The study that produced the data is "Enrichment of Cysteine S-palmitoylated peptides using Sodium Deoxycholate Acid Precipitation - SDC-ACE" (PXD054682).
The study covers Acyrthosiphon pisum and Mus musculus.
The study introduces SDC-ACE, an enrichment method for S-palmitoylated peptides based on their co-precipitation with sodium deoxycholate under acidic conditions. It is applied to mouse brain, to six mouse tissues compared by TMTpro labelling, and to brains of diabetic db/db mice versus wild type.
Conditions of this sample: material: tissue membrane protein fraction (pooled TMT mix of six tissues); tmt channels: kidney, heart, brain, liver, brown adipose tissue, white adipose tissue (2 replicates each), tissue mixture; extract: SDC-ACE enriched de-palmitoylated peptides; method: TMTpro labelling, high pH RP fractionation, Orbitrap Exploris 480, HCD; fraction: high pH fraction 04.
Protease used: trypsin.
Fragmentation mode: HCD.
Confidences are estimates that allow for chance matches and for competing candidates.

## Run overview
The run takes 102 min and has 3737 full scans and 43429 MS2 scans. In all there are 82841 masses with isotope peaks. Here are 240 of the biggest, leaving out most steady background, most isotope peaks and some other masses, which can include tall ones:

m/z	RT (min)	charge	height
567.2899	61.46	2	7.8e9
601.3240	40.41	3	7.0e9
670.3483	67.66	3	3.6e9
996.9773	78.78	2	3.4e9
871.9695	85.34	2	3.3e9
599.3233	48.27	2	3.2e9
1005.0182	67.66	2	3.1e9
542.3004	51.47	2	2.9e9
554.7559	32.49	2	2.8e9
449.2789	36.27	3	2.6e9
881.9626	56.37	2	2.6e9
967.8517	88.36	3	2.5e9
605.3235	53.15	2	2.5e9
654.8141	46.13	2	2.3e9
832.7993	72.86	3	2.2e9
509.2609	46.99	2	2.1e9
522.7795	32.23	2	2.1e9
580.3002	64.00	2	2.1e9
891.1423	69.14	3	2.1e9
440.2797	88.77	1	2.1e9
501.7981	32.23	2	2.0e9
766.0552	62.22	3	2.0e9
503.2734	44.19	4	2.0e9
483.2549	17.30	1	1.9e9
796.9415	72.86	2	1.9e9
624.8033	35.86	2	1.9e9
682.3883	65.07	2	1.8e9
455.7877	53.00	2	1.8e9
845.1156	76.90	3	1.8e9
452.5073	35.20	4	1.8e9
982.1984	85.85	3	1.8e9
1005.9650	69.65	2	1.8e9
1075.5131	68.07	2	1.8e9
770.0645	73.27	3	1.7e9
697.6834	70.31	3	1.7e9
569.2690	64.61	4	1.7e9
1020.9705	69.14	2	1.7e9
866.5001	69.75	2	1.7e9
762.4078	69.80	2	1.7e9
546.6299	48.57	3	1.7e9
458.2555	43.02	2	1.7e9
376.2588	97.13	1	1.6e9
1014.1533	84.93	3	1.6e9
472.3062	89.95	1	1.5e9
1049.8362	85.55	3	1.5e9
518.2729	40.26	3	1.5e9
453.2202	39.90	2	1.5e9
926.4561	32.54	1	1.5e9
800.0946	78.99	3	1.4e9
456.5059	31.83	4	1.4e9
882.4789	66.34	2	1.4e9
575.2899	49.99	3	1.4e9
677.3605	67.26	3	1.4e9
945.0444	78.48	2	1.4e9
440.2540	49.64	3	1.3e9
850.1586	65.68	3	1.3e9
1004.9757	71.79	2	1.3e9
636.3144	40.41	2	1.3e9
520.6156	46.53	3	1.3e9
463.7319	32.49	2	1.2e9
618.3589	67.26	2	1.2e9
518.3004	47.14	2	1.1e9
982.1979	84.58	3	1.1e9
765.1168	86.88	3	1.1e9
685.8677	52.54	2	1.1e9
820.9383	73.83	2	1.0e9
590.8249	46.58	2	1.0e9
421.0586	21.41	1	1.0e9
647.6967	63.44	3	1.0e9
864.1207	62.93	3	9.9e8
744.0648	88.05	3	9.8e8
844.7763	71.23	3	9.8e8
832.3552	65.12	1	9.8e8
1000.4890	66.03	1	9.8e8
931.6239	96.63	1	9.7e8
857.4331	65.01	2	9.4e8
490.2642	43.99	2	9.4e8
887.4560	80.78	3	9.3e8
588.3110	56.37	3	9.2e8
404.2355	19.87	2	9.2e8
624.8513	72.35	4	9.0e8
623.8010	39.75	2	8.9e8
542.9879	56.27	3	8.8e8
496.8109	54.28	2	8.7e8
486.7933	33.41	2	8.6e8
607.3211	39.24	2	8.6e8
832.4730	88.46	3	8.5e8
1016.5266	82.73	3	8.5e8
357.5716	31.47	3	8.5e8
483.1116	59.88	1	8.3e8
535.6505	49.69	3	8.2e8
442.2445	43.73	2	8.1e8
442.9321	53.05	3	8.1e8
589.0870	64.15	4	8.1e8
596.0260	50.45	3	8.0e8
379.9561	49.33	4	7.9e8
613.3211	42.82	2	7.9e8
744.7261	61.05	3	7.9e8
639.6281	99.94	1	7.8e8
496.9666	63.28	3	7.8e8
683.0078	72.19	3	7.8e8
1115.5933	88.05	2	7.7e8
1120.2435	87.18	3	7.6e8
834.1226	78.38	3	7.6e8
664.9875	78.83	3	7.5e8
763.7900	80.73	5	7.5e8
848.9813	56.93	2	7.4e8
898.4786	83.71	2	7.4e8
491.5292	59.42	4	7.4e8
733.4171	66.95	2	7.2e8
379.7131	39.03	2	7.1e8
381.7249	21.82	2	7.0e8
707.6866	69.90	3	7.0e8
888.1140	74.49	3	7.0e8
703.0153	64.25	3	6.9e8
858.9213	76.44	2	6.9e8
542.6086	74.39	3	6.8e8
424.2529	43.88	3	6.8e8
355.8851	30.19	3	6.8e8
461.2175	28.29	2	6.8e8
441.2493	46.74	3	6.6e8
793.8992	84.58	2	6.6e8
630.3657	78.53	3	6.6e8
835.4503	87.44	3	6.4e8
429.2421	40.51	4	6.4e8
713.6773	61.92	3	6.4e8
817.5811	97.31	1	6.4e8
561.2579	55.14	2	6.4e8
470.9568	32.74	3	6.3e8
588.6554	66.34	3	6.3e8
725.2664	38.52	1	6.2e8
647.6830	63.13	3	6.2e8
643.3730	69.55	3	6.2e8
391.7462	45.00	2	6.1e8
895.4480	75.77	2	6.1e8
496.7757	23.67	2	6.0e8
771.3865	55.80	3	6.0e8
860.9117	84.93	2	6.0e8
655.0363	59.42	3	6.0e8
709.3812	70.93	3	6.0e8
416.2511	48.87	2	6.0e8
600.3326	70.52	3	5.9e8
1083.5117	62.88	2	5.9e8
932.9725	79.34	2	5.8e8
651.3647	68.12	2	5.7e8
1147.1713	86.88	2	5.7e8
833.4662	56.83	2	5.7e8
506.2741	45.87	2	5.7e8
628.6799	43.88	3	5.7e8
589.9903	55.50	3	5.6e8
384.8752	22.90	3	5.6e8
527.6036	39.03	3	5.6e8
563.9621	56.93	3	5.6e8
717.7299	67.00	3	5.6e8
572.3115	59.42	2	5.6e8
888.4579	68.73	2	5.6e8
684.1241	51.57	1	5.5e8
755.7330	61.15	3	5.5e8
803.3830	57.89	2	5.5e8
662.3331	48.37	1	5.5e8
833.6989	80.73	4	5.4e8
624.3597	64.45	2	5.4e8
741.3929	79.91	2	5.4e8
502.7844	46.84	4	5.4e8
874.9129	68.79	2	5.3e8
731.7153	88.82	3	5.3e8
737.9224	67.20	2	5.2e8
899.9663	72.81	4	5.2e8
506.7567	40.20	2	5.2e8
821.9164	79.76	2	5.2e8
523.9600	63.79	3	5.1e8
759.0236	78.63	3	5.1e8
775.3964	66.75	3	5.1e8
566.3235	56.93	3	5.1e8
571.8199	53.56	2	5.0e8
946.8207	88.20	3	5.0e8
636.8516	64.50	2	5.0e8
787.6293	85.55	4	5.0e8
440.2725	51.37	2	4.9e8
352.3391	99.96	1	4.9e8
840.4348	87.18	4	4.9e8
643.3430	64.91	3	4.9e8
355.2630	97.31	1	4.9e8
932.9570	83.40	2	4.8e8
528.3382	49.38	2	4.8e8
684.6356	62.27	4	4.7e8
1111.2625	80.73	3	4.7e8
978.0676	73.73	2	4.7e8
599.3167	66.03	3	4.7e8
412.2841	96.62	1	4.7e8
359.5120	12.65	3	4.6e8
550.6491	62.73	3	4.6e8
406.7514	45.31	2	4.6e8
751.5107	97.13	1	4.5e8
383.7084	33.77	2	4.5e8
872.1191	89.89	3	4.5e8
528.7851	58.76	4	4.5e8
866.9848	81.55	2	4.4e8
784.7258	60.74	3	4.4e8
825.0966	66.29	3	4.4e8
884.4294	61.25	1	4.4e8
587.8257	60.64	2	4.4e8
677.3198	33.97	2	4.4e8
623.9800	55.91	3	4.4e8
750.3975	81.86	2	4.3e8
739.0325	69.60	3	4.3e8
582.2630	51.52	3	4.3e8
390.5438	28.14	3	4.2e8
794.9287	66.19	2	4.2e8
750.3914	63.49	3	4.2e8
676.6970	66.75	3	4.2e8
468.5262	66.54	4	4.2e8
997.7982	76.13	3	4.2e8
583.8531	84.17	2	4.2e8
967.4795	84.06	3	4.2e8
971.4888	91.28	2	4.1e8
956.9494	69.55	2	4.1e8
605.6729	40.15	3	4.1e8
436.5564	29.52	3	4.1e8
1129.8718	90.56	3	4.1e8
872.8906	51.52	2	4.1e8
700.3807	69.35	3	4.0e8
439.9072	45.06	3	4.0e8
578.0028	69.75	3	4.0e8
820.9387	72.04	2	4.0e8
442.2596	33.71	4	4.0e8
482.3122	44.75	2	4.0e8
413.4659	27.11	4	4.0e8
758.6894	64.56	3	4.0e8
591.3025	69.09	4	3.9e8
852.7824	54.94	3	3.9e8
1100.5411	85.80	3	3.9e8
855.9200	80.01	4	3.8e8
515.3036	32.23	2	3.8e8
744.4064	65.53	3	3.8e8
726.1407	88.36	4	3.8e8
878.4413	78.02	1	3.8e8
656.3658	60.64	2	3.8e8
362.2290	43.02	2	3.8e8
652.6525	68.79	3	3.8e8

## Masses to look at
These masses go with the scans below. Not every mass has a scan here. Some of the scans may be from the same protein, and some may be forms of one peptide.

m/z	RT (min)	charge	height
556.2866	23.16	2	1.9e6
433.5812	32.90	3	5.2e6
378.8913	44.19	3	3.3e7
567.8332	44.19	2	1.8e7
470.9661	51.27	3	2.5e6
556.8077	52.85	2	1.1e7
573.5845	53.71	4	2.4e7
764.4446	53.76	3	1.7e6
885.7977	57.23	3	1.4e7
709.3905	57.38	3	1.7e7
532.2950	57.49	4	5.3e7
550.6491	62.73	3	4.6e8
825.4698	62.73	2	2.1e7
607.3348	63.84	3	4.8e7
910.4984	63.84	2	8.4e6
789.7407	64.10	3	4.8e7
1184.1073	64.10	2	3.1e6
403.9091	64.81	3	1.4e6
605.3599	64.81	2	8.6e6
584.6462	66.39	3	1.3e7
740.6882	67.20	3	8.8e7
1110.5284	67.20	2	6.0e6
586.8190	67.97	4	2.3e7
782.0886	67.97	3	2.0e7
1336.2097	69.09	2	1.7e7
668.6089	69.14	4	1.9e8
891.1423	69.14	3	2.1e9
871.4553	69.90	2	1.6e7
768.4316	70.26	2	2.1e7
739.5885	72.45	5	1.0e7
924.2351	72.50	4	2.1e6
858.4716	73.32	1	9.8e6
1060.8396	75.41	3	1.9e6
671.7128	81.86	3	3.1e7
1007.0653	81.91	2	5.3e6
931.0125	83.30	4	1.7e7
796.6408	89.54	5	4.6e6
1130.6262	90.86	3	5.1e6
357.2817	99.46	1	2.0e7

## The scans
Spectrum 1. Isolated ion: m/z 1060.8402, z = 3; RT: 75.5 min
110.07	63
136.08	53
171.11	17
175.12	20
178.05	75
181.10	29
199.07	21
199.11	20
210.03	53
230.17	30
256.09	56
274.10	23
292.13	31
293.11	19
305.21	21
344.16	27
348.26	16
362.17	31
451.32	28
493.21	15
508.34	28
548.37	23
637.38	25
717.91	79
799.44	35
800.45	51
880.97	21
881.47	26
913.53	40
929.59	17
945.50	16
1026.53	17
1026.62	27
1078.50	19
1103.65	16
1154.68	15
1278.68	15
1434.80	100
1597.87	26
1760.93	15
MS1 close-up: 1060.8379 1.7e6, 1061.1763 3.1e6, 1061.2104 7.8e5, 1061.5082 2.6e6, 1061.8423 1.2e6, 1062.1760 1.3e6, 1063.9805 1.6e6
Annotation:
451.32 y1
548.37 y2
929.59 y5
1103.65 y7
1434.80 y10
717.91 y10²⁺
1597.87 y11
799.44 y11²⁺
1760.93 y12
880.97 y12²⁺
1026.53 y14²⁺
274.10 b3
199.07 b2-H2O
256.09 b3-H2O
171.11 int. PT-CO
181.10 int. PT-H2O
199.11 int. PT
292.13 int. YQ
293.11 int. YE
344.16 int. PTY-H2O
362.17 int. PTY
493.21 int. PTYM
136.08 imm(Y)
305.21 whole tag
881.47 y12²⁺ isotope
Sequence: DTGAPTYMYEYQYYPSFSSPQRPK(+304.21)
P(correct): 90%
From: Carboxylesterase 1F (Ces1f, Q91WU0)

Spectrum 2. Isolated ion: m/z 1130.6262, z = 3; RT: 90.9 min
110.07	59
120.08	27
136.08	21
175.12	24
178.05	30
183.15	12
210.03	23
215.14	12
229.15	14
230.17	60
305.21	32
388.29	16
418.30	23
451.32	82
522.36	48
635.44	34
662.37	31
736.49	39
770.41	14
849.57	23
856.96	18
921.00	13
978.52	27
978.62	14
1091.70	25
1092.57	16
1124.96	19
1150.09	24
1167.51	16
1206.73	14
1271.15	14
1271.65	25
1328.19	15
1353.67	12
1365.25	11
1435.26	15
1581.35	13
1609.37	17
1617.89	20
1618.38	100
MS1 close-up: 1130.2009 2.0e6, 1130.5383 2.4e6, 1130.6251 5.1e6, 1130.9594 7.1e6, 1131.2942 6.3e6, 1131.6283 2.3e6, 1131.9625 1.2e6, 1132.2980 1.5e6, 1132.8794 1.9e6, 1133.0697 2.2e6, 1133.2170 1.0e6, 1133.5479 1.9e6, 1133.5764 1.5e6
Annotation:
451.32 y1
522.36 y2
635.44 y3
736.49 y4
849.57 y5
978.62 y6
1091.70 y7
1206.73 y8
921.00 b10²⁺
978.52 b11²⁺
1092.57 b13²⁺
1150.09 b14²⁺
1271.15 b16²⁺
215.14 a2
1124.96 precursor-NH3³⁺
305.21 whole tag
1271.65 b16²⁺ isotope
Sequence: LEDEC(+57.02)SELK(+304.21)K(+304.21)DIDDLELTLAK(+304.21)
P(correct): 99%
From: Myosin-6 (Myh6, Q02566) (or a close relative)

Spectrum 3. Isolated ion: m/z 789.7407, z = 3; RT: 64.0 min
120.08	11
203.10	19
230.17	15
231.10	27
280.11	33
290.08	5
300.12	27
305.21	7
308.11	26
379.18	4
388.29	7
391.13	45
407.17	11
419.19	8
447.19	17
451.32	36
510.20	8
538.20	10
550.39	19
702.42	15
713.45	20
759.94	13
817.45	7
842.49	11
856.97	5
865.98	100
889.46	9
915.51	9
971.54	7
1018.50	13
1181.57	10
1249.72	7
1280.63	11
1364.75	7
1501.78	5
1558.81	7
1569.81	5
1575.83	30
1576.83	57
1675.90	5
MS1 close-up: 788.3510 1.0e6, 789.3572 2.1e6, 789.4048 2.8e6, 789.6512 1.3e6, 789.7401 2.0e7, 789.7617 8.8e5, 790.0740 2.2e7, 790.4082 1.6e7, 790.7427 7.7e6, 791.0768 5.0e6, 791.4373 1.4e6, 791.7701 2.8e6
Annotation:
451.32 y1
550.39 y2
713.45 y3
842.49 y4
971.54 y5
702.42 y6²⁺
759.94 y7²⁺
817.45 y8²⁺
865.98 y9²⁺
915.51 y10²⁺
231.10 b2
391.13 b3
538.20 b4
856.97 y9-H2O²⁺
203.10 a2
510.20 a4
280.11 int. C(+57.02)F-CO
290.08 int. EC(+57.02)
308.11 int. C(+57.02)F
407.17 int. C(+57.02)FV
889.46 int. PDDK(+304.21)E
1018.50 int. PDDK(+304.21)EE
120.08 imm(F)
305.21 whole tag
Sequence: TEC(+57.02)FVPDDK(+304.21)EEYVK(+304.21)
P(correct): 99%
From: Myosin-6 (Myh6, Q02566)

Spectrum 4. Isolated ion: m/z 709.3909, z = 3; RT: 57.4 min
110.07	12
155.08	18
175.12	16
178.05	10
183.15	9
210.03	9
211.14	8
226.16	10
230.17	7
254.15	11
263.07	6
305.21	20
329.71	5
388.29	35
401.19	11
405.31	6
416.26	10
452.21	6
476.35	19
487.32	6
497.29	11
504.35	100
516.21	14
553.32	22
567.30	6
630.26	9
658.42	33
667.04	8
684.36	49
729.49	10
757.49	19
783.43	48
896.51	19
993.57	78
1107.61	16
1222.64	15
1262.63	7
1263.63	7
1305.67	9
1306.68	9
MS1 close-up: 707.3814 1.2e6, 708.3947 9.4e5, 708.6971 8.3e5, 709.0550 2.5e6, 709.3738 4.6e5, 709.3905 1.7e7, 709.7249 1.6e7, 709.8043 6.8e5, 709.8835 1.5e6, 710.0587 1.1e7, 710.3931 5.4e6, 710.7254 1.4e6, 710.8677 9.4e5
Annotation:
175.12 y1
416.26 y3
553.32 y4
684.36 y5
783.43 y6
896.51 y7
993.57 y8
497.29 y8²⁺
1107.61 y9
1222.64 y10
504.35 b2
658.42 b4
329.71 b4²⁺
757.49 b5
567.30 b8²⁺
1305.67 y11-CH4SO
487.32 b2-NH3
405.31 a1
476.35 a2
729.49 a5
155.08 int. PG
183.15 int. PL-CO
211.14 int. PL
254.15 int. PGV
263.07 int. M(+15.99)D
401.19 int. PGVM(+15.99)
516.21 int. PGVM(+15.99)D
630.26 int. PGVM(+15.99)DN
110.07 imm(H)
305.21 whole tag
1306.68 y11-CH4SO isotope
Sequence: K(+304.21)APGVM(+15.99)DNPLVMHQLR
P(correct): 75%
Alternatives: (+304.21)-KAPGVM(+15.99)DNPLVMHQLR (confidence 20%)
The fragments leave the site open.
From: Myosin-6 (Myh6, Q02566)

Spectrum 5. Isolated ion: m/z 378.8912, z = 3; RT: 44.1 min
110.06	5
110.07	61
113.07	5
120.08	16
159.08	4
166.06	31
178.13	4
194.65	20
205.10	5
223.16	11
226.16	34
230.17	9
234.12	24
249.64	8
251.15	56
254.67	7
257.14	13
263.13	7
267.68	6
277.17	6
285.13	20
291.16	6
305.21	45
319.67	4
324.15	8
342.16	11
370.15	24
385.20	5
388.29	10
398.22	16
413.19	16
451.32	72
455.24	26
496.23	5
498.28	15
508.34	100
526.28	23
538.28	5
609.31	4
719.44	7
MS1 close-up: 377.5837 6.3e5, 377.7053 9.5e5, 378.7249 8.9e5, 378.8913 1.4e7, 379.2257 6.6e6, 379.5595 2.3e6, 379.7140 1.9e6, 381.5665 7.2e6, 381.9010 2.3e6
Annotation:
451.32 y1
226.16 y1²⁺
508.34 y2
254.67 y2²⁺
251.15 b2
398.22 b3
455.24 b4
526.28 b5
719.44 y5-H2O
609.31 b6-H2O
223.16 a2
498.28 a5
159.08 int. TG
205.10 int. FG
257.14 int. HF-CO
285.13 int. HF
342.16 int. HFG
413.19 int. HFGA
110.07 imm(H)
120.08 imm(F)
305.21 whole tag
Sequence: IHFGATGK(+304.21)
P(correct): 99%
From: Myosin-6 (Myh6, Q02566) (or a close relative)

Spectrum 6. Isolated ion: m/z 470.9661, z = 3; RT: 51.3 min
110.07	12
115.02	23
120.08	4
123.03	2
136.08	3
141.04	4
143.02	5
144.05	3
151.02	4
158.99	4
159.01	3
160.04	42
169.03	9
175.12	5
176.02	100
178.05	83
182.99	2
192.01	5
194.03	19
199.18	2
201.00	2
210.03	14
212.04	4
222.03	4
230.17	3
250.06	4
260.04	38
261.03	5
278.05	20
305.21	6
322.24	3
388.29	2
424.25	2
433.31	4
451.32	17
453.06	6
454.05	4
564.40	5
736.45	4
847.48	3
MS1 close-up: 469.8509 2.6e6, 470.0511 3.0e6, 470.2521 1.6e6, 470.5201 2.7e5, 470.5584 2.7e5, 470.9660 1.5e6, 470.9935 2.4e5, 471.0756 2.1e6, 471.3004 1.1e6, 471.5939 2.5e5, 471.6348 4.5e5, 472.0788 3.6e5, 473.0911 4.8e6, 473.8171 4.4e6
Annotation:
451.32 y1
564.40 y2
736.45 y4
847.48 b5
424.25 b5²⁺
433.31 y1-H2O
305.21 whole tag
Sequence: K(+304.21)LEGDLK(+304.21)
P(correct): 35%
Alternatives: (+304.21)-KLEGDLK(+304.21) (confidence 20%); other (confidence 45%)
The fragments leave the site open.
From: Myosin-6 (Myh6, Q02566) (or a close relative), if the peptide is right

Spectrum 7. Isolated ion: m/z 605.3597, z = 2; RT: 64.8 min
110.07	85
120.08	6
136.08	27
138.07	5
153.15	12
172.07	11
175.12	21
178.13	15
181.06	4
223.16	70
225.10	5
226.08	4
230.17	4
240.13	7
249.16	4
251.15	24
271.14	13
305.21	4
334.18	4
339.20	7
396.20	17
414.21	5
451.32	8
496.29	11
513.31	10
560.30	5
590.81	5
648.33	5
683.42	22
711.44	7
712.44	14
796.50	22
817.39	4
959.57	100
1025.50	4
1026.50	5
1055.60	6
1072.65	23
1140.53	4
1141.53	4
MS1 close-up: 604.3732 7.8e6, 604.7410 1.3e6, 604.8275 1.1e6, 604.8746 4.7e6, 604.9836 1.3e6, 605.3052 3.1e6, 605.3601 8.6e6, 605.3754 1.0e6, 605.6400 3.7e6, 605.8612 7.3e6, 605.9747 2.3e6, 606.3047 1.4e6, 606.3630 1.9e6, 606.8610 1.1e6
Annotation:
175.12 y1
513.31 y5
683.42 y7
796.50 y8
959.57 y9
1072.65 y10
251.15 b2
414.21 b3
496.29 y5-NH3
396.20 b3-H2O
223.16 a2
240.13 int. PAA
334.18 int. YLG
339.20 int. GLPA
110.07 imm(H)
136.08 imm(Y)
Sequence: HIYLGLPAAVR
P(correct): 99%
From: Solute carrier organic anion transporter family member 1A1 (Slco1a1, Q9QXZ6)

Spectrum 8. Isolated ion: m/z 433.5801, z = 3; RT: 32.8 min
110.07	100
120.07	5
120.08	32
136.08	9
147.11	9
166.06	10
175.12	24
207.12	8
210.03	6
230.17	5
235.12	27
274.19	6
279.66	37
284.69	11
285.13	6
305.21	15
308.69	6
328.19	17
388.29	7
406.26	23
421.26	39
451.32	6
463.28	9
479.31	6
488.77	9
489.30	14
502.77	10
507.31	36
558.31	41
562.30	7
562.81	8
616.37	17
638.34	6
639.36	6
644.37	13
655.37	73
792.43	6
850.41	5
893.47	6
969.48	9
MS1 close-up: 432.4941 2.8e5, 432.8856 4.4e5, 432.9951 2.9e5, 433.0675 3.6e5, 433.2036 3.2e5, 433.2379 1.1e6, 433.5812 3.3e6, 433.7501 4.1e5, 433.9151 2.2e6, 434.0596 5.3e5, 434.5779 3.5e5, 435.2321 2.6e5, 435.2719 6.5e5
Annotation:
175.12 y1
274.19 y2
421.26 y3
558.31 y4
279.66 y4²⁺
655.37 y5
328.19 y5²⁺
792.43 y6
893.47 y7
406.26 b1
507.31 b2
644.37 b3
638.34 y5-NH3
489.30 b2-H2O
479.31 a2
616.37 a3
207.12 int. HP-CO
235.12 int. HP
285.13 int. HF
110.07 imm(H)
120.08 imm(F)
305.21 whole tag
Sequence: (+304.21)-TTHPHFVR
P(correct): 99%
From: Myosin-6 (Myh6, Q02566) (or a close relative)

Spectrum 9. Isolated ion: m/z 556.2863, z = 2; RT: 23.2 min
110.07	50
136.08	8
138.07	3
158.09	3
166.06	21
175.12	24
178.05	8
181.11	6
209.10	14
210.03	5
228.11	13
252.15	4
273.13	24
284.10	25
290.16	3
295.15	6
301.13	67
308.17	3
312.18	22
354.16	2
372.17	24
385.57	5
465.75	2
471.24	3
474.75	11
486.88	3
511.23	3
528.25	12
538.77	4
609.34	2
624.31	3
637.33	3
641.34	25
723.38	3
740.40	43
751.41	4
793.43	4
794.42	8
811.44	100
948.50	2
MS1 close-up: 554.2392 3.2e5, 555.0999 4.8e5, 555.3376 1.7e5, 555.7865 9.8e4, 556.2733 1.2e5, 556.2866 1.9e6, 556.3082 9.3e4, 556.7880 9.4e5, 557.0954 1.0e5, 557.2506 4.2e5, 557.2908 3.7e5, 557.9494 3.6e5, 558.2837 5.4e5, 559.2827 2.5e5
Annotation: no ion series assigned
Sequence: unassigned

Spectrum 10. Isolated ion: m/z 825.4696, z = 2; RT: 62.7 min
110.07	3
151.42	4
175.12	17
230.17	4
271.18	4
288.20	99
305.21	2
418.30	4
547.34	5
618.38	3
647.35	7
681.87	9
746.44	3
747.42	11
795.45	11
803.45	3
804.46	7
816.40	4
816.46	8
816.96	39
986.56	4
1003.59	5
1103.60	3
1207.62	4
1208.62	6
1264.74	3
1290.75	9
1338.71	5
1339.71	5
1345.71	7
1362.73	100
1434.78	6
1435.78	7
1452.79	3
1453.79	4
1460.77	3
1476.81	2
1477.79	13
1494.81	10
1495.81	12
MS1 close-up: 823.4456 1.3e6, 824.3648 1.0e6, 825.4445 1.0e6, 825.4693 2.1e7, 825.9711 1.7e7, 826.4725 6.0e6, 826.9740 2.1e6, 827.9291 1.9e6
Annotation:
175.12 y1
288.20 y2
647.35 y5
803.45 y6
1103.60 y9
418.30 b1
547.34 b2
618.38 b3
746.44 b4
1003.59 b6
1362.73 b9
681.87 b9²⁺
271.18 y2-NH3
986.56 b6-NH3
1345.71 b9-NH3
816.46 precursor-H2O²⁺
816.96 precursor-NH3²⁺
305.21 whole tag
Sequence: (+304.21)-LEAQTRPFDIR
P(correct): 99%
From: Myosin-6 (Myh6, Q02566)

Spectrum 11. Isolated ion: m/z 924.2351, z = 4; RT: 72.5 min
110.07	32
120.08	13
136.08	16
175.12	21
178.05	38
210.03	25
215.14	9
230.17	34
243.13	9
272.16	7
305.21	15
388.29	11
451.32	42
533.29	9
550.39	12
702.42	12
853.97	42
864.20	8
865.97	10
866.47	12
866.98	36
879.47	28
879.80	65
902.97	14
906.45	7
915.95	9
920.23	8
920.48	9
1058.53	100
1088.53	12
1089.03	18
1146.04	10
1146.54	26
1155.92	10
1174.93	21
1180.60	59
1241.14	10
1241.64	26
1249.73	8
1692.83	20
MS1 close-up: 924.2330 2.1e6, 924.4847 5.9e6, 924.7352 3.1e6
Compared with scan 3, this peptide measures about 1326.71 Da heavier. Shared peaks include that scan's y1, y2, y6²⁺ and y9²⁺.
Annotation:
451.32 y1
550.39 y2
702.42 y6²⁺
865.97 y9²⁺
879.47 y16³⁺
243.13 b2
1058.53 b9
1088.53 b18²⁺
1146.04 b19²⁺
215.14 a2
120.08 imm(F)
136.08 imm(Y)
305.21 whole tag
866.47 y9²⁺ isotope
879.80 y16³⁺ isotope
1089.03 b18²⁺ isotope
1146.54 b19²⁺ isotope
Sequence: LEAQTRPFDIRTEC(+57.02)FVPDDK(+304.21)EEYVK(+304.21)
P(correct): 90%
From: Myosin-6 (Myh6, Q02566)

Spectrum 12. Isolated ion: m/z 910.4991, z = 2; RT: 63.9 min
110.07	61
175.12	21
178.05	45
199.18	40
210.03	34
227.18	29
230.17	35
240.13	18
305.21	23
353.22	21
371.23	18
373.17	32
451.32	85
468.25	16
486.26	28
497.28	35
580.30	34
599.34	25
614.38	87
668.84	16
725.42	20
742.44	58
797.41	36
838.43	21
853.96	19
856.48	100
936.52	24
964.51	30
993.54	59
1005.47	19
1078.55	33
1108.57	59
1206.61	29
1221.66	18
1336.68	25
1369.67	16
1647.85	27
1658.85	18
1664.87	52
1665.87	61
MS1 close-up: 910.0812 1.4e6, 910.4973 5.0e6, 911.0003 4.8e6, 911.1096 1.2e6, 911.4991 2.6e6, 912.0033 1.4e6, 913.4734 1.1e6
Annotation:
451.32 y1
614.38 y2
742.44 y3
856.48 y4
993.54 y5
1108.57 y6
1221.66 y7
1336.68 y8
668.84 y8²⁺
797.41 y11²⁺
853.96 y12²⁺
227.18 b2
371.23 b4
599.34 b6
964.51 b9
1078.55 b10
1206.61 b11
1369.67 b12
353.22 b4-H2O
199.18 a2
936.52 a9
373.17 int. GSLD
110.07 imm(H)
305.21 whole tag
Sequence: LLGSLDIDHNQYK(+304.21)
P(correct): 99%
From: Myosin-6 (Myh6, Q02566) (or a close relative)

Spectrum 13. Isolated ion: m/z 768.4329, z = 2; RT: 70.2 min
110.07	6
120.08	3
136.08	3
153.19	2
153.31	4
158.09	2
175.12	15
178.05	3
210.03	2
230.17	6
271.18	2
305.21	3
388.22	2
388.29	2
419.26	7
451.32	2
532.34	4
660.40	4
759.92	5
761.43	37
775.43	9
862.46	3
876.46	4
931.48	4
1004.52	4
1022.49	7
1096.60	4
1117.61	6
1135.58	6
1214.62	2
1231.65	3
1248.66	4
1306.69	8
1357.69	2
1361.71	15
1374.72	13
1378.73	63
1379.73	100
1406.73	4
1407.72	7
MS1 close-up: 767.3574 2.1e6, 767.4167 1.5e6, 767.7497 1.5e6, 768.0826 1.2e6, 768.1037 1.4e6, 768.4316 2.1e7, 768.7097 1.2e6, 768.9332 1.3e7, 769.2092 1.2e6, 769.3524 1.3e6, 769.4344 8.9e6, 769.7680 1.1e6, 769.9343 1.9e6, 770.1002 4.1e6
Annotation:
175.12 y1
761.43 y6
876.46 y7
1004.52 y8
1117.61 y9
419.26 b1
532.34 b2
660.40 b3
775.43 b4
862.46 b5
1022.49 b6
1135.58 b7
1248.66 b8
158.09 y1-NH3
271.18 y2-NH3
759.92 precursor-NH3²⁺
305.21 whole tag
Sequence: (+304.21)-NLQDSC(+57.02)LLIR
P(correct): 99%
From: Guanidino acid hydrolase, mitochondrial (Agmat, A2AS89)

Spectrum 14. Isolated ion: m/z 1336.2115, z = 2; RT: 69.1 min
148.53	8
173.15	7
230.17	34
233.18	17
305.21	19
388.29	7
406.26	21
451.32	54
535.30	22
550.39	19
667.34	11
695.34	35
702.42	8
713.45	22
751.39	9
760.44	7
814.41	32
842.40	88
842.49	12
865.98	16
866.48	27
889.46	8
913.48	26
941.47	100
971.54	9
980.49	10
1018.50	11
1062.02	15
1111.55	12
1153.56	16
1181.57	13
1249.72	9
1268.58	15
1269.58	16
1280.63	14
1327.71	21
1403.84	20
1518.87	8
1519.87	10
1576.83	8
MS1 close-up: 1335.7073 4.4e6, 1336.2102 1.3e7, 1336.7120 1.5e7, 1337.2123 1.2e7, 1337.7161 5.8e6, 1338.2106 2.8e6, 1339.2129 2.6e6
Compared with scan 3, the neutral mass is about 304.21 Da heavier. Recurring here: that scan's y1, y2, y3, y4, y5 and y9²⁺. Shifted by that mass: that scan's b2 to 535.30, b3 to 695.34, b4 to 842.40.
Annotation:
451.32 y1
550.39 y2
713.45 y3
842.49 y4
971.54 y5
1403.84 y6
1518.87 y7
865.98 y9²⁺
406.26 b1
535.30 b2
695.34 b3
842.40 b4
941.47 b5
1153.56 b7
1268.58 b8
667.34 a3
814.41 a4
913.48 a5
1327.71 precursor-NH3²⁺
889.46 int. PDDK(+304.21)E
1018.50 int. PDDK(+304.21)EE
305.21 whole tag
866.48 y9²⁺ isotope
1269.58 b8 isotope
1519.87 y7 isotope
Sequence: (+304.21)-TEC(+57.02)FVPDDK(+304.21)EEYVK(+304.21)
P(correct): 99%
From: Myosin-6 (Myh6, Q02566)

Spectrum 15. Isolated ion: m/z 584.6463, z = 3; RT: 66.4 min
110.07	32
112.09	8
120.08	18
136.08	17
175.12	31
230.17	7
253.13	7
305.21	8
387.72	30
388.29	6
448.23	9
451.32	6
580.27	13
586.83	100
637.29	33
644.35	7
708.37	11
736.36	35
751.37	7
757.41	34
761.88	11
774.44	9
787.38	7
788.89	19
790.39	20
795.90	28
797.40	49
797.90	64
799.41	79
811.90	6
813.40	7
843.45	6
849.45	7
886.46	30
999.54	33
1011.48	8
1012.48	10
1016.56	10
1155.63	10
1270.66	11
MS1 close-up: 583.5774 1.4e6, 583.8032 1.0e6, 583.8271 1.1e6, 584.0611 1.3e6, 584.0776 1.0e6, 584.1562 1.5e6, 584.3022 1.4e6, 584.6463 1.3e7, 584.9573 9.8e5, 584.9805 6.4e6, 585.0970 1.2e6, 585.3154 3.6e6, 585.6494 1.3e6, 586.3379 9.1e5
Annotation:
175.12 y1
448.23 y3
774.44 y6
387.72 y6²⁺
1016.56 y8
586.83 y10²⁺
644.35 y11²⁺
580.27 b2
637.29 b3
736.36 b4
849.45 b5
757.41 y6-NH3
886.46 y7-NH3
999.54 y8-NH3
1155.63 y10-NH3
1270.66 y11-NH3
708.37 a4
112.09 imm(R-NH3)
305.21 whole tag
Sequence: (+304.21)-C(+57.02)N(+0.98)GVLEGIRIC(+57.02)R
P(correct): 99%
From: Myosin-6 (Myh6, Q02566) (or a close relative)

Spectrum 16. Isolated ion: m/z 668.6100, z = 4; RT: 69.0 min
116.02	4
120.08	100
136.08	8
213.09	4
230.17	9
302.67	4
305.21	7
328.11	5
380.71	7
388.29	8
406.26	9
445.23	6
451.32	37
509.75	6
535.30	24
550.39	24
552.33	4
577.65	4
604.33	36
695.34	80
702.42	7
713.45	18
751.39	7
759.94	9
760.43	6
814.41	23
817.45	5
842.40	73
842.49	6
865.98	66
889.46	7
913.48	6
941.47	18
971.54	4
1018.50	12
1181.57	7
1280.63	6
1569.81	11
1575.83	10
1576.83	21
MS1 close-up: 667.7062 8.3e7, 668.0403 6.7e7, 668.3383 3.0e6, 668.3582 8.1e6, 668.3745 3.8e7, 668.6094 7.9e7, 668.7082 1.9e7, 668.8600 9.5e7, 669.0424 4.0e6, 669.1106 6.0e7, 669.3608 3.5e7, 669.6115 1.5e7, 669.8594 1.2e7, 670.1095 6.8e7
The same neutral mass as scan 14, at another charge and at about the same time. Shared peaks include scan 14's b4, b5, y1, y2, y3, y4, y5 and y9²⁺.
Annotation:
451.32 y1
550.39 y2
713.45 y3
842.49 y4
971.54 y5
702.42 y6²⁺
759.94 y7²⁺
817.45 y8²⁺
865.98 y9²⁺
577.65 y9³⁺
406.26 b1
535.30 b2
695.34 b3
842.40 b4
941.47 b5
814.41 a4
913.48 a5
213.09 int. PD
328.11 int. PDD
889.46 int. PDDK(+304.21)E
1018.50 int. PDDK(+304.21)EE
120.08 imm(F)
136.08 imm(Y)
305.21 whole tag
Sequence: (+304.21)-TEC(+57.02)FVPDDK(+304.21)EEYVK(+304.21)
P(correct): 99%
From: Myosin-6 (Myh6, Q02566)

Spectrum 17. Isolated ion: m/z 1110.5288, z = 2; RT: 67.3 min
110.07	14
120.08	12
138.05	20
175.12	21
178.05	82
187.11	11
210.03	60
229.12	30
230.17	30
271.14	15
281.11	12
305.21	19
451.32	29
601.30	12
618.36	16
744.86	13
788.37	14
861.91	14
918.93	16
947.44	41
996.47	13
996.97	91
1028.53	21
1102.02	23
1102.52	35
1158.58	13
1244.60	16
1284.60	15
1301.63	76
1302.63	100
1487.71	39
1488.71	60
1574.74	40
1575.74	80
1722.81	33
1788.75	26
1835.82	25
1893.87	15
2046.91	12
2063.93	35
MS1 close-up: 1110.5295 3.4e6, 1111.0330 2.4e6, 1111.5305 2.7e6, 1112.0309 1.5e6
Annotation:
451.32 y1
1028.53 y5
1244.60 y7
1301.63 y8
1487.71 y9
1574.74 y10
996.47 y14²⁺
229.12 b2
1284.60 y8-NH3
1102.02 precursor-NH3²⁺
271.14 int. VGN
120.08 imm(F)
305.21 whole tag
1102.52 precursor-NH3²⁺ isotope
1302.63 y8 isotope
1488.71 y9 isotope
Sequence: LDVGNFSWGSEC(+57.02)C(+57.02)TRK(+304.21)
P(correct): 99%
From: Small ribosomal subunit protein eS8 (Rps8, P62242)

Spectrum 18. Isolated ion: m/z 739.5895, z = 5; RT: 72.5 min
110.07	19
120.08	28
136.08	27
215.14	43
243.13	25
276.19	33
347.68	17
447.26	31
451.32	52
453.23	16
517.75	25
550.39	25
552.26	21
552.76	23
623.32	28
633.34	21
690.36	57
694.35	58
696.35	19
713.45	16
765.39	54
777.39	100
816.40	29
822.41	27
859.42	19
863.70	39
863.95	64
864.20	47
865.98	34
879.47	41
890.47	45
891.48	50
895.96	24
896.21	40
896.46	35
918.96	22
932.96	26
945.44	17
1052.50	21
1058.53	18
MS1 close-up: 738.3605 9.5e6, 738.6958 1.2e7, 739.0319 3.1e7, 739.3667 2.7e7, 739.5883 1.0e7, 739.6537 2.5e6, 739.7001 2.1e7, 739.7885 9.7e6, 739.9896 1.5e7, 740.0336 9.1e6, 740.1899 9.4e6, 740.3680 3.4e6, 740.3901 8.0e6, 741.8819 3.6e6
Same neutral mass as scan 11, in a different charge state and at about the same time. Recurring here: scan 11's b2, b9, y1, y2, y9²⁺ and y16³⁺.
Annotation:
451.32 y1
550.39 y2
713.45 y3
865.98 y9²⁺
879.47 y16³⁺
243.13 b2
1058.53 b9
859.42 b14²⁺
932.96 b15²⁺
215.14 a2
120.08 imm(F)
136.08 imm(Y)
Sequence: LEAQTRPFDIRTEC(+57.02)FVPDDK(+304.21)EEYVK(+304.21)
P(correct): 90%
From: Myosin-6 (Myh6, Q02566)

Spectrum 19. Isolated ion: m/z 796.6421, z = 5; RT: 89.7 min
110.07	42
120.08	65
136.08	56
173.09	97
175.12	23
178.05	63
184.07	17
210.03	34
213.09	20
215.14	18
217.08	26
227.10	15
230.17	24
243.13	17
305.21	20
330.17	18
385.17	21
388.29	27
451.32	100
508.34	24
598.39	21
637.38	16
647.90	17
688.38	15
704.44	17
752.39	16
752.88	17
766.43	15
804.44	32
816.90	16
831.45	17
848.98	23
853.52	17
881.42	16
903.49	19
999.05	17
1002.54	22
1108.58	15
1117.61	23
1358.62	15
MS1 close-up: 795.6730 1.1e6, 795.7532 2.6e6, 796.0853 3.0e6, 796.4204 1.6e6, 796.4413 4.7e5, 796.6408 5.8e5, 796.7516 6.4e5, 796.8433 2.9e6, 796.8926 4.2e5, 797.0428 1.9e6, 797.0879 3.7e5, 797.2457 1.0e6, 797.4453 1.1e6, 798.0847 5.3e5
Annotation:
451.32 y1
508.34 y2
637.38 y3
766.43 y4
903.49 y5
752.39 y11²⁺
816.90 y12²⁺
881.42 y13²⁺
853.52 b9²⁺
330.17 int. SLE
110.07 imm(H)
305.21 whole tag
752.88 y11²⁺ isotope
Sequence: (+304.21)-KQLEVEK(+304.21)LELQSALEEAEASLEHEEGK(+304.21)
P(correct): 80%
Alternatives: K(+304.21)QLEVEK(+304.21)LELQSALEEAEASLEHEEGK(+304.21) (confidence 5%)
The fragments leave the site open.
From: Myosin-6 (Myh6, Q02566)

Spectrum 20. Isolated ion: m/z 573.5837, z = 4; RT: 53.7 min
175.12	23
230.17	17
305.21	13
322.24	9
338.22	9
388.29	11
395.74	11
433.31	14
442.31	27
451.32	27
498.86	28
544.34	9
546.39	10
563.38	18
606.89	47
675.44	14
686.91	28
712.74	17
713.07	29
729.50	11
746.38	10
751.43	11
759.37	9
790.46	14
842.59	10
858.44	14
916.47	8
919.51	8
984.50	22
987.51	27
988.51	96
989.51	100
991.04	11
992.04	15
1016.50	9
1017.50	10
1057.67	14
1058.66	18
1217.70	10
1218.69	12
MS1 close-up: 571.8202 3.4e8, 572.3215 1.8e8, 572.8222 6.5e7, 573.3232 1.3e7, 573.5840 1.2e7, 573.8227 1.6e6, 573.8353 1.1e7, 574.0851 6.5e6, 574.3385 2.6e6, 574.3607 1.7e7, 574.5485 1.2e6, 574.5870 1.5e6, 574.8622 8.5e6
Annotation:
451.32 y1
442.31 y2²⁺
498.86 y3²⁺
563.38 y4²⁺
606.89 y5²⁺
686.91 y6²⁺
751.43 y7²⁺
546.39 b2
675.44 b3
338.22 b3²⁺
790.46 b4
395.74 b4²⁺
919.51 b5
433.31 y1-H2O
305.21 whole tag
Sequence: K(+304.21)LEDEC(+57.02)SELK(+304.21)K(+304.21)
P(correct): 95%
From: Myosin-6 (Myh6, Q02566) (or a close relative)

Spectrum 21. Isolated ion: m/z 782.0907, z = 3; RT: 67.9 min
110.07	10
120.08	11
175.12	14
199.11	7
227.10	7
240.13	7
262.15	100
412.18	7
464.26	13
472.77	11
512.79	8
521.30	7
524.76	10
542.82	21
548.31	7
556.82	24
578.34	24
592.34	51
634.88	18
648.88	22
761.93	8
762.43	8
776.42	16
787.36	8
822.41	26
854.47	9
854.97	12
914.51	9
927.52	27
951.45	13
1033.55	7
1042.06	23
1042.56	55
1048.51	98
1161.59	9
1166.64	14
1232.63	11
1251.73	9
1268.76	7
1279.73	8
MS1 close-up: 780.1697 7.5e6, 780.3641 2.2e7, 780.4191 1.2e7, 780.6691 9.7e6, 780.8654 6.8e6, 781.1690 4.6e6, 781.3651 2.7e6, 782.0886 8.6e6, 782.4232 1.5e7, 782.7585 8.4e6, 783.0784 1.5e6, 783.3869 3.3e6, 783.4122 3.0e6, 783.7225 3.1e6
Annotation:
175.12 y1
262.15 y2
822.41 y7
951.45 y8
1048.51 y9
524.76 y9²⁺
1161.59 y10
1232.63 y11
472.77 b7²⁺
521.30 b8²⁺
556.82 b9²⁺
592.34 b10²⁺
648.88 b11²⁺
761.93 b13²⁺
854.47 b15²⁺
1042.06 b18²⁺
927.52 b7-NH3
464.26 b7-NH3²⁺
512.79 b8-NH3²⁺
548.31 b9-NH3²⁺
1166.64 b10-NH3
1279.73 b11-NH3
1033.55 b18-NH3²⁺
776.42 precursor-NH3³⁺
199.11 int. PE-CO
227.10 int. PE
240.13 int. PAA
412.18 int. PEGQ
120.08 imm(F)
762.43 b13²⁺ isotope
854.97 b15²⁺ isotope
1042.56 b18²⁺ isotope
Sequence: QRYRILNPAAIPEGQFIDSR
P(correct): 99%
From: Myosin-6 (Myh6, Q02566) (or a close relative)

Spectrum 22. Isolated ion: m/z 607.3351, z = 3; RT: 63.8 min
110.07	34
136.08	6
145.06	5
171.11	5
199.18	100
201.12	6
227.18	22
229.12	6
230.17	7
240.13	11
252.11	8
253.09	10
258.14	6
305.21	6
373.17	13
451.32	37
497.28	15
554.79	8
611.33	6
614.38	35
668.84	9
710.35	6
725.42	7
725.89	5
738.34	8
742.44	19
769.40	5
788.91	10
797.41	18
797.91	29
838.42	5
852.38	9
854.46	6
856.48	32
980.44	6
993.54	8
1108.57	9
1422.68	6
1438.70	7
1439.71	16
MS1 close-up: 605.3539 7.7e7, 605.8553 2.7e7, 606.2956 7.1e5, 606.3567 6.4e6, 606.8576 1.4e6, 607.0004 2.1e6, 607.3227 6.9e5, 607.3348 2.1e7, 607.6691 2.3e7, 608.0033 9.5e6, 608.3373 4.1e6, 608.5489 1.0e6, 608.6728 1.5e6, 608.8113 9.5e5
The same neutral mass as scan 12, at another charge and at about the same time. Shared peaks include scan 12's y1, y2, y3, y4, y5, y6, y8²⁺ and y11²⁺.
Annotation:
451.32 y1
614.38 y2
742.44 y3
856.48 y4
993.54 y5
497.28 y5²⁺
1108.57 y6
554.79 y6²⁺
611.33 y7²⁺
668.84 y8²⁺
797.41 y11²⁺
227.18 b2
725.42 y3-NH3
788.91 y11-NH3²⁺
199.18 a2
145.06 int. GS
171.11 int. LG
201.12 int. SL
229.12 int. LD
240.13 int. LGS-H2O
252.11 int. HN
253.09 int. DH
258.14 int. LGS
373.17 int. GSLD
110.07 imm(H)
136.08 imm(Y)
305.21 whole tag
797.91 y11²⁺ isotope
Sequence: LLGSLDIDHNQYK(+304.21)
P(correct): 99%
From: Myosin-6 (Myh6, Q02566) (or a close relative)

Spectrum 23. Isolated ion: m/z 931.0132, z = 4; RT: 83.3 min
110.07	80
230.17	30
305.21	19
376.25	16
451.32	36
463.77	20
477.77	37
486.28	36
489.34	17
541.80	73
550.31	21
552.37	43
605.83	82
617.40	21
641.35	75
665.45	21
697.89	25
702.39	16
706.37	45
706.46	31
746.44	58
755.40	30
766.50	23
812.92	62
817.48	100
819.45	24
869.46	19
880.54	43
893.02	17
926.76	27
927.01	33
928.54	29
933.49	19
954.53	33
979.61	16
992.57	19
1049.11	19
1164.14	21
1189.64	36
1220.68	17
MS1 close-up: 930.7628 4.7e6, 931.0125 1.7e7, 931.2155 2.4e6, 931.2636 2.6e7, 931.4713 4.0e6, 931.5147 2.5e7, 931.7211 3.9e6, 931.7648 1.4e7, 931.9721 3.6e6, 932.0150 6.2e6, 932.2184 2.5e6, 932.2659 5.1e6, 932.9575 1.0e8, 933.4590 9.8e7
Annotation:
451.32 y1
552.37 y2
665.45 y3
766.50 y4
880.54 y5
979.61 y6
706.46 y7²⁺
893.02 y10²⁺
928.54 y11²⁺
992.57 y12²⁺
1049.11 y13²⁺
1164.14 y15²⁺
1220.68 y16²⁺
376.25 b1
489.34 b2
617.40 b3
746.44 b4
817.48 b5
954.53 b6
477.77 b6²⁺
541.80 b7²⁺
605.83 b8²⁺
641.35 b9²⁺
697.89 b10²⁺
755.40 b11²⁺
812.92 b12²⁺
869.46 b13²⁺
933.49 b14²⁺
926.76 precursor-NH3⁴⁺
110.07 imm(H)
305.21 whole tag
927.01 precursor-NH3⁴⁺ isotope
Sequence: (+304.21)-ALQEAHQQALDDLQAEEDK(+304.21)VNTLTK(+304.21)
P(correct): 99%
From: Myosin-6 (Myh6, Q02566) (or a close relative)

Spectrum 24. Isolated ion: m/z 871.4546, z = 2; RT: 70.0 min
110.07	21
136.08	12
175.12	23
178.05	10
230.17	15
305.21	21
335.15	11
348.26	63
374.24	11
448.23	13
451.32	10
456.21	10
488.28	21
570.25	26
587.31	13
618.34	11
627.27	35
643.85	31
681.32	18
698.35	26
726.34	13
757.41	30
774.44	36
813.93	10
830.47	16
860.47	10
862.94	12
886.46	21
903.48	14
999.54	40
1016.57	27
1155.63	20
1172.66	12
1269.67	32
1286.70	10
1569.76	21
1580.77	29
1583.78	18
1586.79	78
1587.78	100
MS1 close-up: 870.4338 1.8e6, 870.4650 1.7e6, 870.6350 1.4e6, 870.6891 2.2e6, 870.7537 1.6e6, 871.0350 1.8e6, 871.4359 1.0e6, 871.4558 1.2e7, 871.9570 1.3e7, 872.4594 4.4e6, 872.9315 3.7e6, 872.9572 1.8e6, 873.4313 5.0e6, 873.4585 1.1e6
Relative to scan 15, this peptide measures about 10.02 Da lighter. The peaks in common include that scan's y1, y3, y6 and y8. Moved by the same mass: scan 15's b2 to 570.25, b3 to 627.27, b4 to 726.34.
Annotation:
175.12 y1
335.15 y2
448.23 y3
774.44 y6
903.48 y7
1016.57 y8
1172.66 y10
1286.70 y11
643.85 y11²⁺
456.21 b1
570.25 b2
627.27 b3
726.34 b4
587.31 y4-NH3
757.41 y6-NH3
886.46 y7-NH3
999.54 y8-NH3
1155.63 y10-NH3
1269.67 y11-NH3
698.35 a4
862.94 precursor-NH3²⁺
305.21 whole tag
Sequence: (+304.21)-C(+47.98)NGVLEGIRIC(+57.02)R
P(correct): 90%
From: Myosin-6 (Myh6, Q02566) (or a close relative)

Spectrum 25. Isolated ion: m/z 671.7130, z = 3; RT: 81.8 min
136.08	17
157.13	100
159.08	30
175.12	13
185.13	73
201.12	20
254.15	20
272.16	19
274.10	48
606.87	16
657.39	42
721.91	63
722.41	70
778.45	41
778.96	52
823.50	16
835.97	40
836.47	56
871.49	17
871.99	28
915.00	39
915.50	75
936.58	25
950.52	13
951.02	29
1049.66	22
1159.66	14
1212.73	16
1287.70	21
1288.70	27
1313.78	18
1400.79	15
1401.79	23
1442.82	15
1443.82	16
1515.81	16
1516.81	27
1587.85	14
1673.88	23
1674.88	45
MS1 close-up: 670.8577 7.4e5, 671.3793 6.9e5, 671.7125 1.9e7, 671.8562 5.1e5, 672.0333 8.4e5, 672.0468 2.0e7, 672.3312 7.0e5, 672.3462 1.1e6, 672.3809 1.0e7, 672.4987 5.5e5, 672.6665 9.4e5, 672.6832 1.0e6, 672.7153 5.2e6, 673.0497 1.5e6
Annotation:
175.12 y1
823.50 y4
936.58 y5
1049.66 y6
1212.73 y7
606.87 y7²⁺
1313.78 y8
657.39 y8²⁺
1442.82 y9
721.91 y9²⁺
778.45 y10²⁺
835.97 y11²⁺
871.49 y12²⁺
915.00 y13²⁺
950.52 y14²⁺
185.13 b2
272.16 b3
254.15 b3-H2O
157.13 a2
159.08 int. AS
274.10 int. SAD
136.08 imm(Y)
722.41 y9²⁺ isotope
778.96 y10²⁺ isotope
836.47 y11²⁺ isotope
871.99 y12²⁺ isotope
915.50 y13²⁺ isotope
951.02 y14²⁺ isotope
1443.82 y9 isotope
Sequence: LASADIETYLLEK(+304.21)SR
P(correct): 99%
From: Myosin-6 (Myh6, Q02566) (or a close relative)

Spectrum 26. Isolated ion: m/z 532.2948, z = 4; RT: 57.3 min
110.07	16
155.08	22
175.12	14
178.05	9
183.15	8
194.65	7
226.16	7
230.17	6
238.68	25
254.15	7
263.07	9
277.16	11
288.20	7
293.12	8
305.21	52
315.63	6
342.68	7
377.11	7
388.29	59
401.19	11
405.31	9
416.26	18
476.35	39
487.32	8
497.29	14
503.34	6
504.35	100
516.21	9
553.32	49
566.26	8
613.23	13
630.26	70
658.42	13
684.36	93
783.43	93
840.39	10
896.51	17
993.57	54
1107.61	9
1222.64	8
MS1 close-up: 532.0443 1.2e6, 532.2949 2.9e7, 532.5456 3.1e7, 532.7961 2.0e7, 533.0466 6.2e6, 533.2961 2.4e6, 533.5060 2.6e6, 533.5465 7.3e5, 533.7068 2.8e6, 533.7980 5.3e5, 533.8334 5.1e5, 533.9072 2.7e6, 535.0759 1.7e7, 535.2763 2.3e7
Annotation:
175.12 y1
288.20 y2
416.26 y3
553.32 y4
277.16 y4²⁺
684.36 y5
342.68 y5²⁺
783.43 y6
896.51 y7
993.57 y8
497.29 y8²⁺
1107.61 y9
1222.64 y10
504.35 b2
658.42 b4
487.32 b2-NH3
405.31 a1
476.35 a2
155.08 int. PG
254.15 int. PGV
263.07 int. M(+15.99)D
377.11 int. M(+15.99)DN
401.19 int. PGVM(+15.99)
516.21 int. PGVM(+15.99)D
630.26 int. PGVM(+15.99)DN
110.07 imm(H)
305.21 whole tag
Sequence: K(+304.21)APGVM(+15.99)DNPLVMHQLR
P(correct): 50%
Alternatives: (+304.21)-KAPGVM(+15.99)DNPLVMHQLR (confidence 50%)
The fragments leave the site open.
From: Myosin-6 (Myh6, Q02566)

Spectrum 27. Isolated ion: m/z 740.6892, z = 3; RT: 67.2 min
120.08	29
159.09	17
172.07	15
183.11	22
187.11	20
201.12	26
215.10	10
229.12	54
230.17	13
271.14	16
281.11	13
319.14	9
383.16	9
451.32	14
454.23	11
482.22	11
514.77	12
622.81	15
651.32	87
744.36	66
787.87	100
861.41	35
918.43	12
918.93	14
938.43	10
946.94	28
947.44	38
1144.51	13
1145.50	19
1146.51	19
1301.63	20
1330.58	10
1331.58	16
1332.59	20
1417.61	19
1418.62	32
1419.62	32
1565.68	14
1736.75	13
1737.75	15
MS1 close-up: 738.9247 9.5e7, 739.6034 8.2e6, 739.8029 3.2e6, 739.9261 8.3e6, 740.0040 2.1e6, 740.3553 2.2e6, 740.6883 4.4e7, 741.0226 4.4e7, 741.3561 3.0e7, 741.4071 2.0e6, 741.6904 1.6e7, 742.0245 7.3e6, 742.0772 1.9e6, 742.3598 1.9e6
Same neutral mass as scan 17, at another charge and at about the same time. The peaks in common include scan 17's b2, y1 and y8.
Annotation:
451.32 y1
514.77 y5²⁺
622.81 y7²⁺
1301.63 y8
651.32 y8²⁺
744.36 y9²⁺
787.87 y10²⁺
861.41 y11²⁺
918.43 y12²⁺
946.94 y13²⁺
229.12 b2
938.43 y13-NH3²⁺
482.22 b5-NH3
201.12 a2
172.07 int. GN
187.11 int. DV-CO
215.10 int. DV
271.14 int. VGN
319.14 int. GNF
120.08 imm(F)
159.09 imm(W)
918.93 y12²⁺ isotope
947.44 y13²⁺ isotope
Sequence: LDVGNFSWGSEC(+57.02)C(+57.02)TRK(+304.21)
P(correct): 99%
From: Small ribosomal subunit protein eS8 (Rps8, P62242)

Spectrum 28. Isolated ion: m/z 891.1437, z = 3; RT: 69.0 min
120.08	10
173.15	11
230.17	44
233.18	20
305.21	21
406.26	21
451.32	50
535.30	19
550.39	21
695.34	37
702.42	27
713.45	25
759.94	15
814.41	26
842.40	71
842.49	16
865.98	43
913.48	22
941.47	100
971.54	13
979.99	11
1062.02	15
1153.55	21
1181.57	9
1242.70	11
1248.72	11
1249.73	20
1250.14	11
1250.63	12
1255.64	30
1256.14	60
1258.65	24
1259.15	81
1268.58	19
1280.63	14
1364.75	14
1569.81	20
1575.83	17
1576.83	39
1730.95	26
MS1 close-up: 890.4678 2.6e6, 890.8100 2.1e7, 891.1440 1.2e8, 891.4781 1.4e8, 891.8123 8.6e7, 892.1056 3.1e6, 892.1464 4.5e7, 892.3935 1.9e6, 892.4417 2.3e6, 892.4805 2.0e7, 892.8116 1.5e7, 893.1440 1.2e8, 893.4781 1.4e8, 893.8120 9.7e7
Same neutral mass as scan 14, in a different charge state and at about the same time. The peaks in common include that scan's b7, b8, y1, y2, y3, y4, y5 and y9²⁺.
Annotation:
451.32 y1
550.39 y2
713.45 y3
842.49 y4
971.54 y5
702.42 y6²⁺
759.94 y7²⁺
1730.95 y9
865.98 y9²⁺
406.26 b1
535.30 b2
695.34 b3
842.40 b4
941.47 b5
1153.55 b7
1268.58 b8
979.99 b11²⁺
814.41 a4
913.48 a5
120.08 imm(F)
305.21 whole tag
Sequence: (+304.21)-TEC(+57.02)FVPDDK(+304.21)EEYVK(+304.21)
P(correct): 99%
From: Myosin-6 (Myh6, Q02566)

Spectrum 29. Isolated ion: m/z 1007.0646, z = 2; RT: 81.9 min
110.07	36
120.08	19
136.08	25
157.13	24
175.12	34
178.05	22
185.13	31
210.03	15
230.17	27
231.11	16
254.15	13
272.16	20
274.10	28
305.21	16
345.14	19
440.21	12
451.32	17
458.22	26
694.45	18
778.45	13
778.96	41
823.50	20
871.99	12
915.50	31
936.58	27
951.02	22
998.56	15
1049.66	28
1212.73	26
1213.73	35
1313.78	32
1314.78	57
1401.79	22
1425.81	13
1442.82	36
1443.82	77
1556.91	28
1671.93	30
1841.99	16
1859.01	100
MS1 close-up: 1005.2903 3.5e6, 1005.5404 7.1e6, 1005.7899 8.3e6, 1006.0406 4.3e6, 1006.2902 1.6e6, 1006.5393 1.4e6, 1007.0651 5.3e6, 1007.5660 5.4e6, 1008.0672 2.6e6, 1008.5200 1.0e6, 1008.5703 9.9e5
The same neutral mass as scan 25, in a different charge state and at about the same time. The peaks in common include that scan's y1, y4, y5, y6, y7, y8, y9 and y10²⁺.
Annotation:
175.12 y1
694.45 y3
823.50 y4
936.58 y5
1049.66 y6
1212.73 y7
1313.78 y8
1442.82 y9
778.45 y10²⁺
185.13 b2
272.16 b3
458.22 b5
254.15 b3-H2O
440.21 b5-H2O
157.13 a2
274.10 int. SAD
345.14 int. ASAD
136.08 imm(Y)
305.21 whole tag
1213.73 y7 isotope
Sequence: LASADIETYLLEK(+304.21)SR
P(correct): 99%
From: Myosin-6 (Myh6, Q02566) (or a close relative)

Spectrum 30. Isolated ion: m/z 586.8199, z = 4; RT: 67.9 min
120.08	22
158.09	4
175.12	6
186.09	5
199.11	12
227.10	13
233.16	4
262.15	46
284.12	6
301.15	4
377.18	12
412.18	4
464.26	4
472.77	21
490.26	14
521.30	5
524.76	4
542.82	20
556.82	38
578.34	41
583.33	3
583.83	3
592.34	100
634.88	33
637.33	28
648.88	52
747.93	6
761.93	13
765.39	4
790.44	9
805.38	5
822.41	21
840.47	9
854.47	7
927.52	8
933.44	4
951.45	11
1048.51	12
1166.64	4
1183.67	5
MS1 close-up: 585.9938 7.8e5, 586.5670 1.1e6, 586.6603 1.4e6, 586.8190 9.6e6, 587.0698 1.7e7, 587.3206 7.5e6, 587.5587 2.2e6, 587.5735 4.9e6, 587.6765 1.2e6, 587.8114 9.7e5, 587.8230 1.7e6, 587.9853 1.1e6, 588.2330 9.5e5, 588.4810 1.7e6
Same neutral mass as scan 21, at another charge and at about the same time. Recurring here: scan 21's b13²⁺, b15²⁺, y1, y2, y7, y8, y9 and y9²⁺.
Annotation:
175.12 y1
262.15 y2
377.18 y3
490.26 y4
637.33 y5
765.39 y6
822.41 y7
951.45 y8
1048.51 y9
524.76 y9²⁺
472.77 b7²⁺
521.30 b8²⁺
556.82 b9²⁺
1183.67 b10
592.34 b10²⁺
648.88 b11²⁺
761.93 b13²⁺
790.44 b14²⁺
854.47 b15²⁺
158.09 y1-NH3
805.38 y7-NH3
933.44 y8-H2O
927.52 b7-NH3
464.26 b7-NH3²⁺
1166.64 b10-NH3
583.33 b10-H2O²⁺
583.83 b10-NH3²⁺
186.09 int. GQ
199.11 int. PE-CO
227.10 int. PE
284.12 int. PEG
412.18 int. PEGQ
120.08 imm(F)
Sequence: QRYRILNPAAIPEGQFIDSR
P(correct): 99%
From: Myosin-6 (Myh6, Q02566) (or a close relative)

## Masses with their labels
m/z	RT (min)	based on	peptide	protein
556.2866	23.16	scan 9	unknown	-
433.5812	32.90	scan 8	(+304.21)-TTHPHFVR	Myh6 (or a close relative)
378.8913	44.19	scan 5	IHFGATGK(+304.21)	Myh6 (or a close relative)
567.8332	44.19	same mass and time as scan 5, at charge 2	IHFGATGK(+304.21)	Myh6 (or a close relative)
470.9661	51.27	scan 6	K(+304.21)LEGDLK(+304.21) (only a guess)	Myh6 (or a close relative), if the peptide is right
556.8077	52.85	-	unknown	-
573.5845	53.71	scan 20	K(+304.21)LEDEC(+57.02)SELK(+304.21)K(+304.21)	Myh6 (or a close relative)
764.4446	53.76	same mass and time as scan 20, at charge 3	K(+304.21)LEDEC(+57.02)SELK(+304.21)K(+304.21)	Myh6 (or a close relative)
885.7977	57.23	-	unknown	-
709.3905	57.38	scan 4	K(+304.21)APGVM(+15.99)DNPLVMHQLR (site uncertain)	Myh6
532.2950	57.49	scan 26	K(+304.21)APGVM(+15.99)DNPLVMHQLR (site uncertain)	Myh6
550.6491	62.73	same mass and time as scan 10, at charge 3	(+304.21)-LEAQTRPFDIR	Myh6
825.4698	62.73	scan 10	(+304.21)-LEAQTRPFDIR	Myh6
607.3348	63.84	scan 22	LLGSLDIDHNQYK(+304.21)	Myh6 (or a close relative)
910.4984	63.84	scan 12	LLGSLDIDHNQYK(+304.21)	Myh6 (or a close relative)
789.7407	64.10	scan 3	TEC(+57.02)FVPDDK(+304.21)EEYVK(+304.21)	Myh6
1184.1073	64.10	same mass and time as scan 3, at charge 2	TEC(+57.02)FVPDDK(+304.21)EEYVK(+304.21)	Myh6
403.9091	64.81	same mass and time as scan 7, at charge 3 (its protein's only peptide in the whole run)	HIYLGLPAAVR	Slco1a1 (rests on one peptide)
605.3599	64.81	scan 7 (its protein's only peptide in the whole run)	HIYLGLPAAVR	Slco1a1 (rests on one peptide)
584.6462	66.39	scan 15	(+304.21)-C(+57.02)N(+0.98)GVLEGIRIC(+57.02)R	Myh6 (or a close relative)
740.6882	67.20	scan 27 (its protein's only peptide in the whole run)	LDVGNFSWGSEC(+57.02)C(+57.02)TRK(+304.21)	Rps8 (rests on one peptide)
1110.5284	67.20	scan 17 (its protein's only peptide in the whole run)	LDVGNFSWGSEC(+57.02)C(+57.02)TRK(+304.21)	Rps8 (rests on one peptide)
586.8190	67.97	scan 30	QRYRILNPAAIPEGQFIDSR	Myh6 (or a close relative)
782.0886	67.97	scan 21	QRYRILNPAAIPEGQFIDSR	Myh6 (or a close relative)
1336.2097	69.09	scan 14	(+304.21)-TEC(+57.02)FVPDDK(+304.21)EEYVK(+304.21)	Myh6
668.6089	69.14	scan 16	(+304.21)-TEC(+57.02)FVPDDK(+304.21)EEYVK(+304.21)	Myh6
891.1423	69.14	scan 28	(+304.21)-TEC(+57.02)FVPDDK(+304.21)EEYVK(+304.21)	Myh6
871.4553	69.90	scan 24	(+304.21)-C(+47.98)NGVLEGIRIC(+57.02)R	Myh6 (or a close relative)
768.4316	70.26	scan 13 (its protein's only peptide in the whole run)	(+304.21)-NLQDSC(+57.02)LLIR	Agmat (rests on one peptide)
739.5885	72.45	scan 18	LEAQTRPFDIRTEC(+57.02)FVPDDK(+304.21)EEYVK(+304.21)	Myh6
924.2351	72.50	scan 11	LEAQTRPFDIRTEC(+57.02)FVPDDK(+304.21)EEYVK(+304.21)	Myh6
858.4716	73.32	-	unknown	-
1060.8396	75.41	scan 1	DTGAPTYMYEYQYYPSFSSPQRPK(+304.21)	Ces1f
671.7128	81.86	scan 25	LASADIETYLLEK(+304.21)SR	Myh6 (or a close relative)
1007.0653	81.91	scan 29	LASADIETYLLEK(+304.21)SR	Myh6 (or a close relative)
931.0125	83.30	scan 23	(+304.21)-ALQEAHQQALDDLQAEEDK(+304.21)VNTLTK(+304.21)	Myh6 (or a close relative)
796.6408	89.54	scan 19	(+304.21)-KQLEVEK(+304.21)LELQSALEEAEASLEHEEGK(+304.21) (site uncertain)	Myh6
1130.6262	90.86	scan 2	LEDEC(+57.02)SELK(+304.21)K(+304.21)DIDDLELTLAK(+304.21)	Myh6 (or a close relative)
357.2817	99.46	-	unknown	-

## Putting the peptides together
- Scans 2, 3, 4, 5, 8, 10, 11, 12, 14, 15, 16, 18, 19, 20, 21, 22, 23, 24, 25, 26, 28, 29 and 30: 14 peptides of Myosin-6 (Myh6, Q02566). These scans cover residues 24-48, 251-273, 666-673, 681-708, 722-741, 747-759, 944-965, 1000-1024 and 1533-1559 of its 1938 residues. 9 of the peptides could also come from a close relative. Scan 6 may belong here too.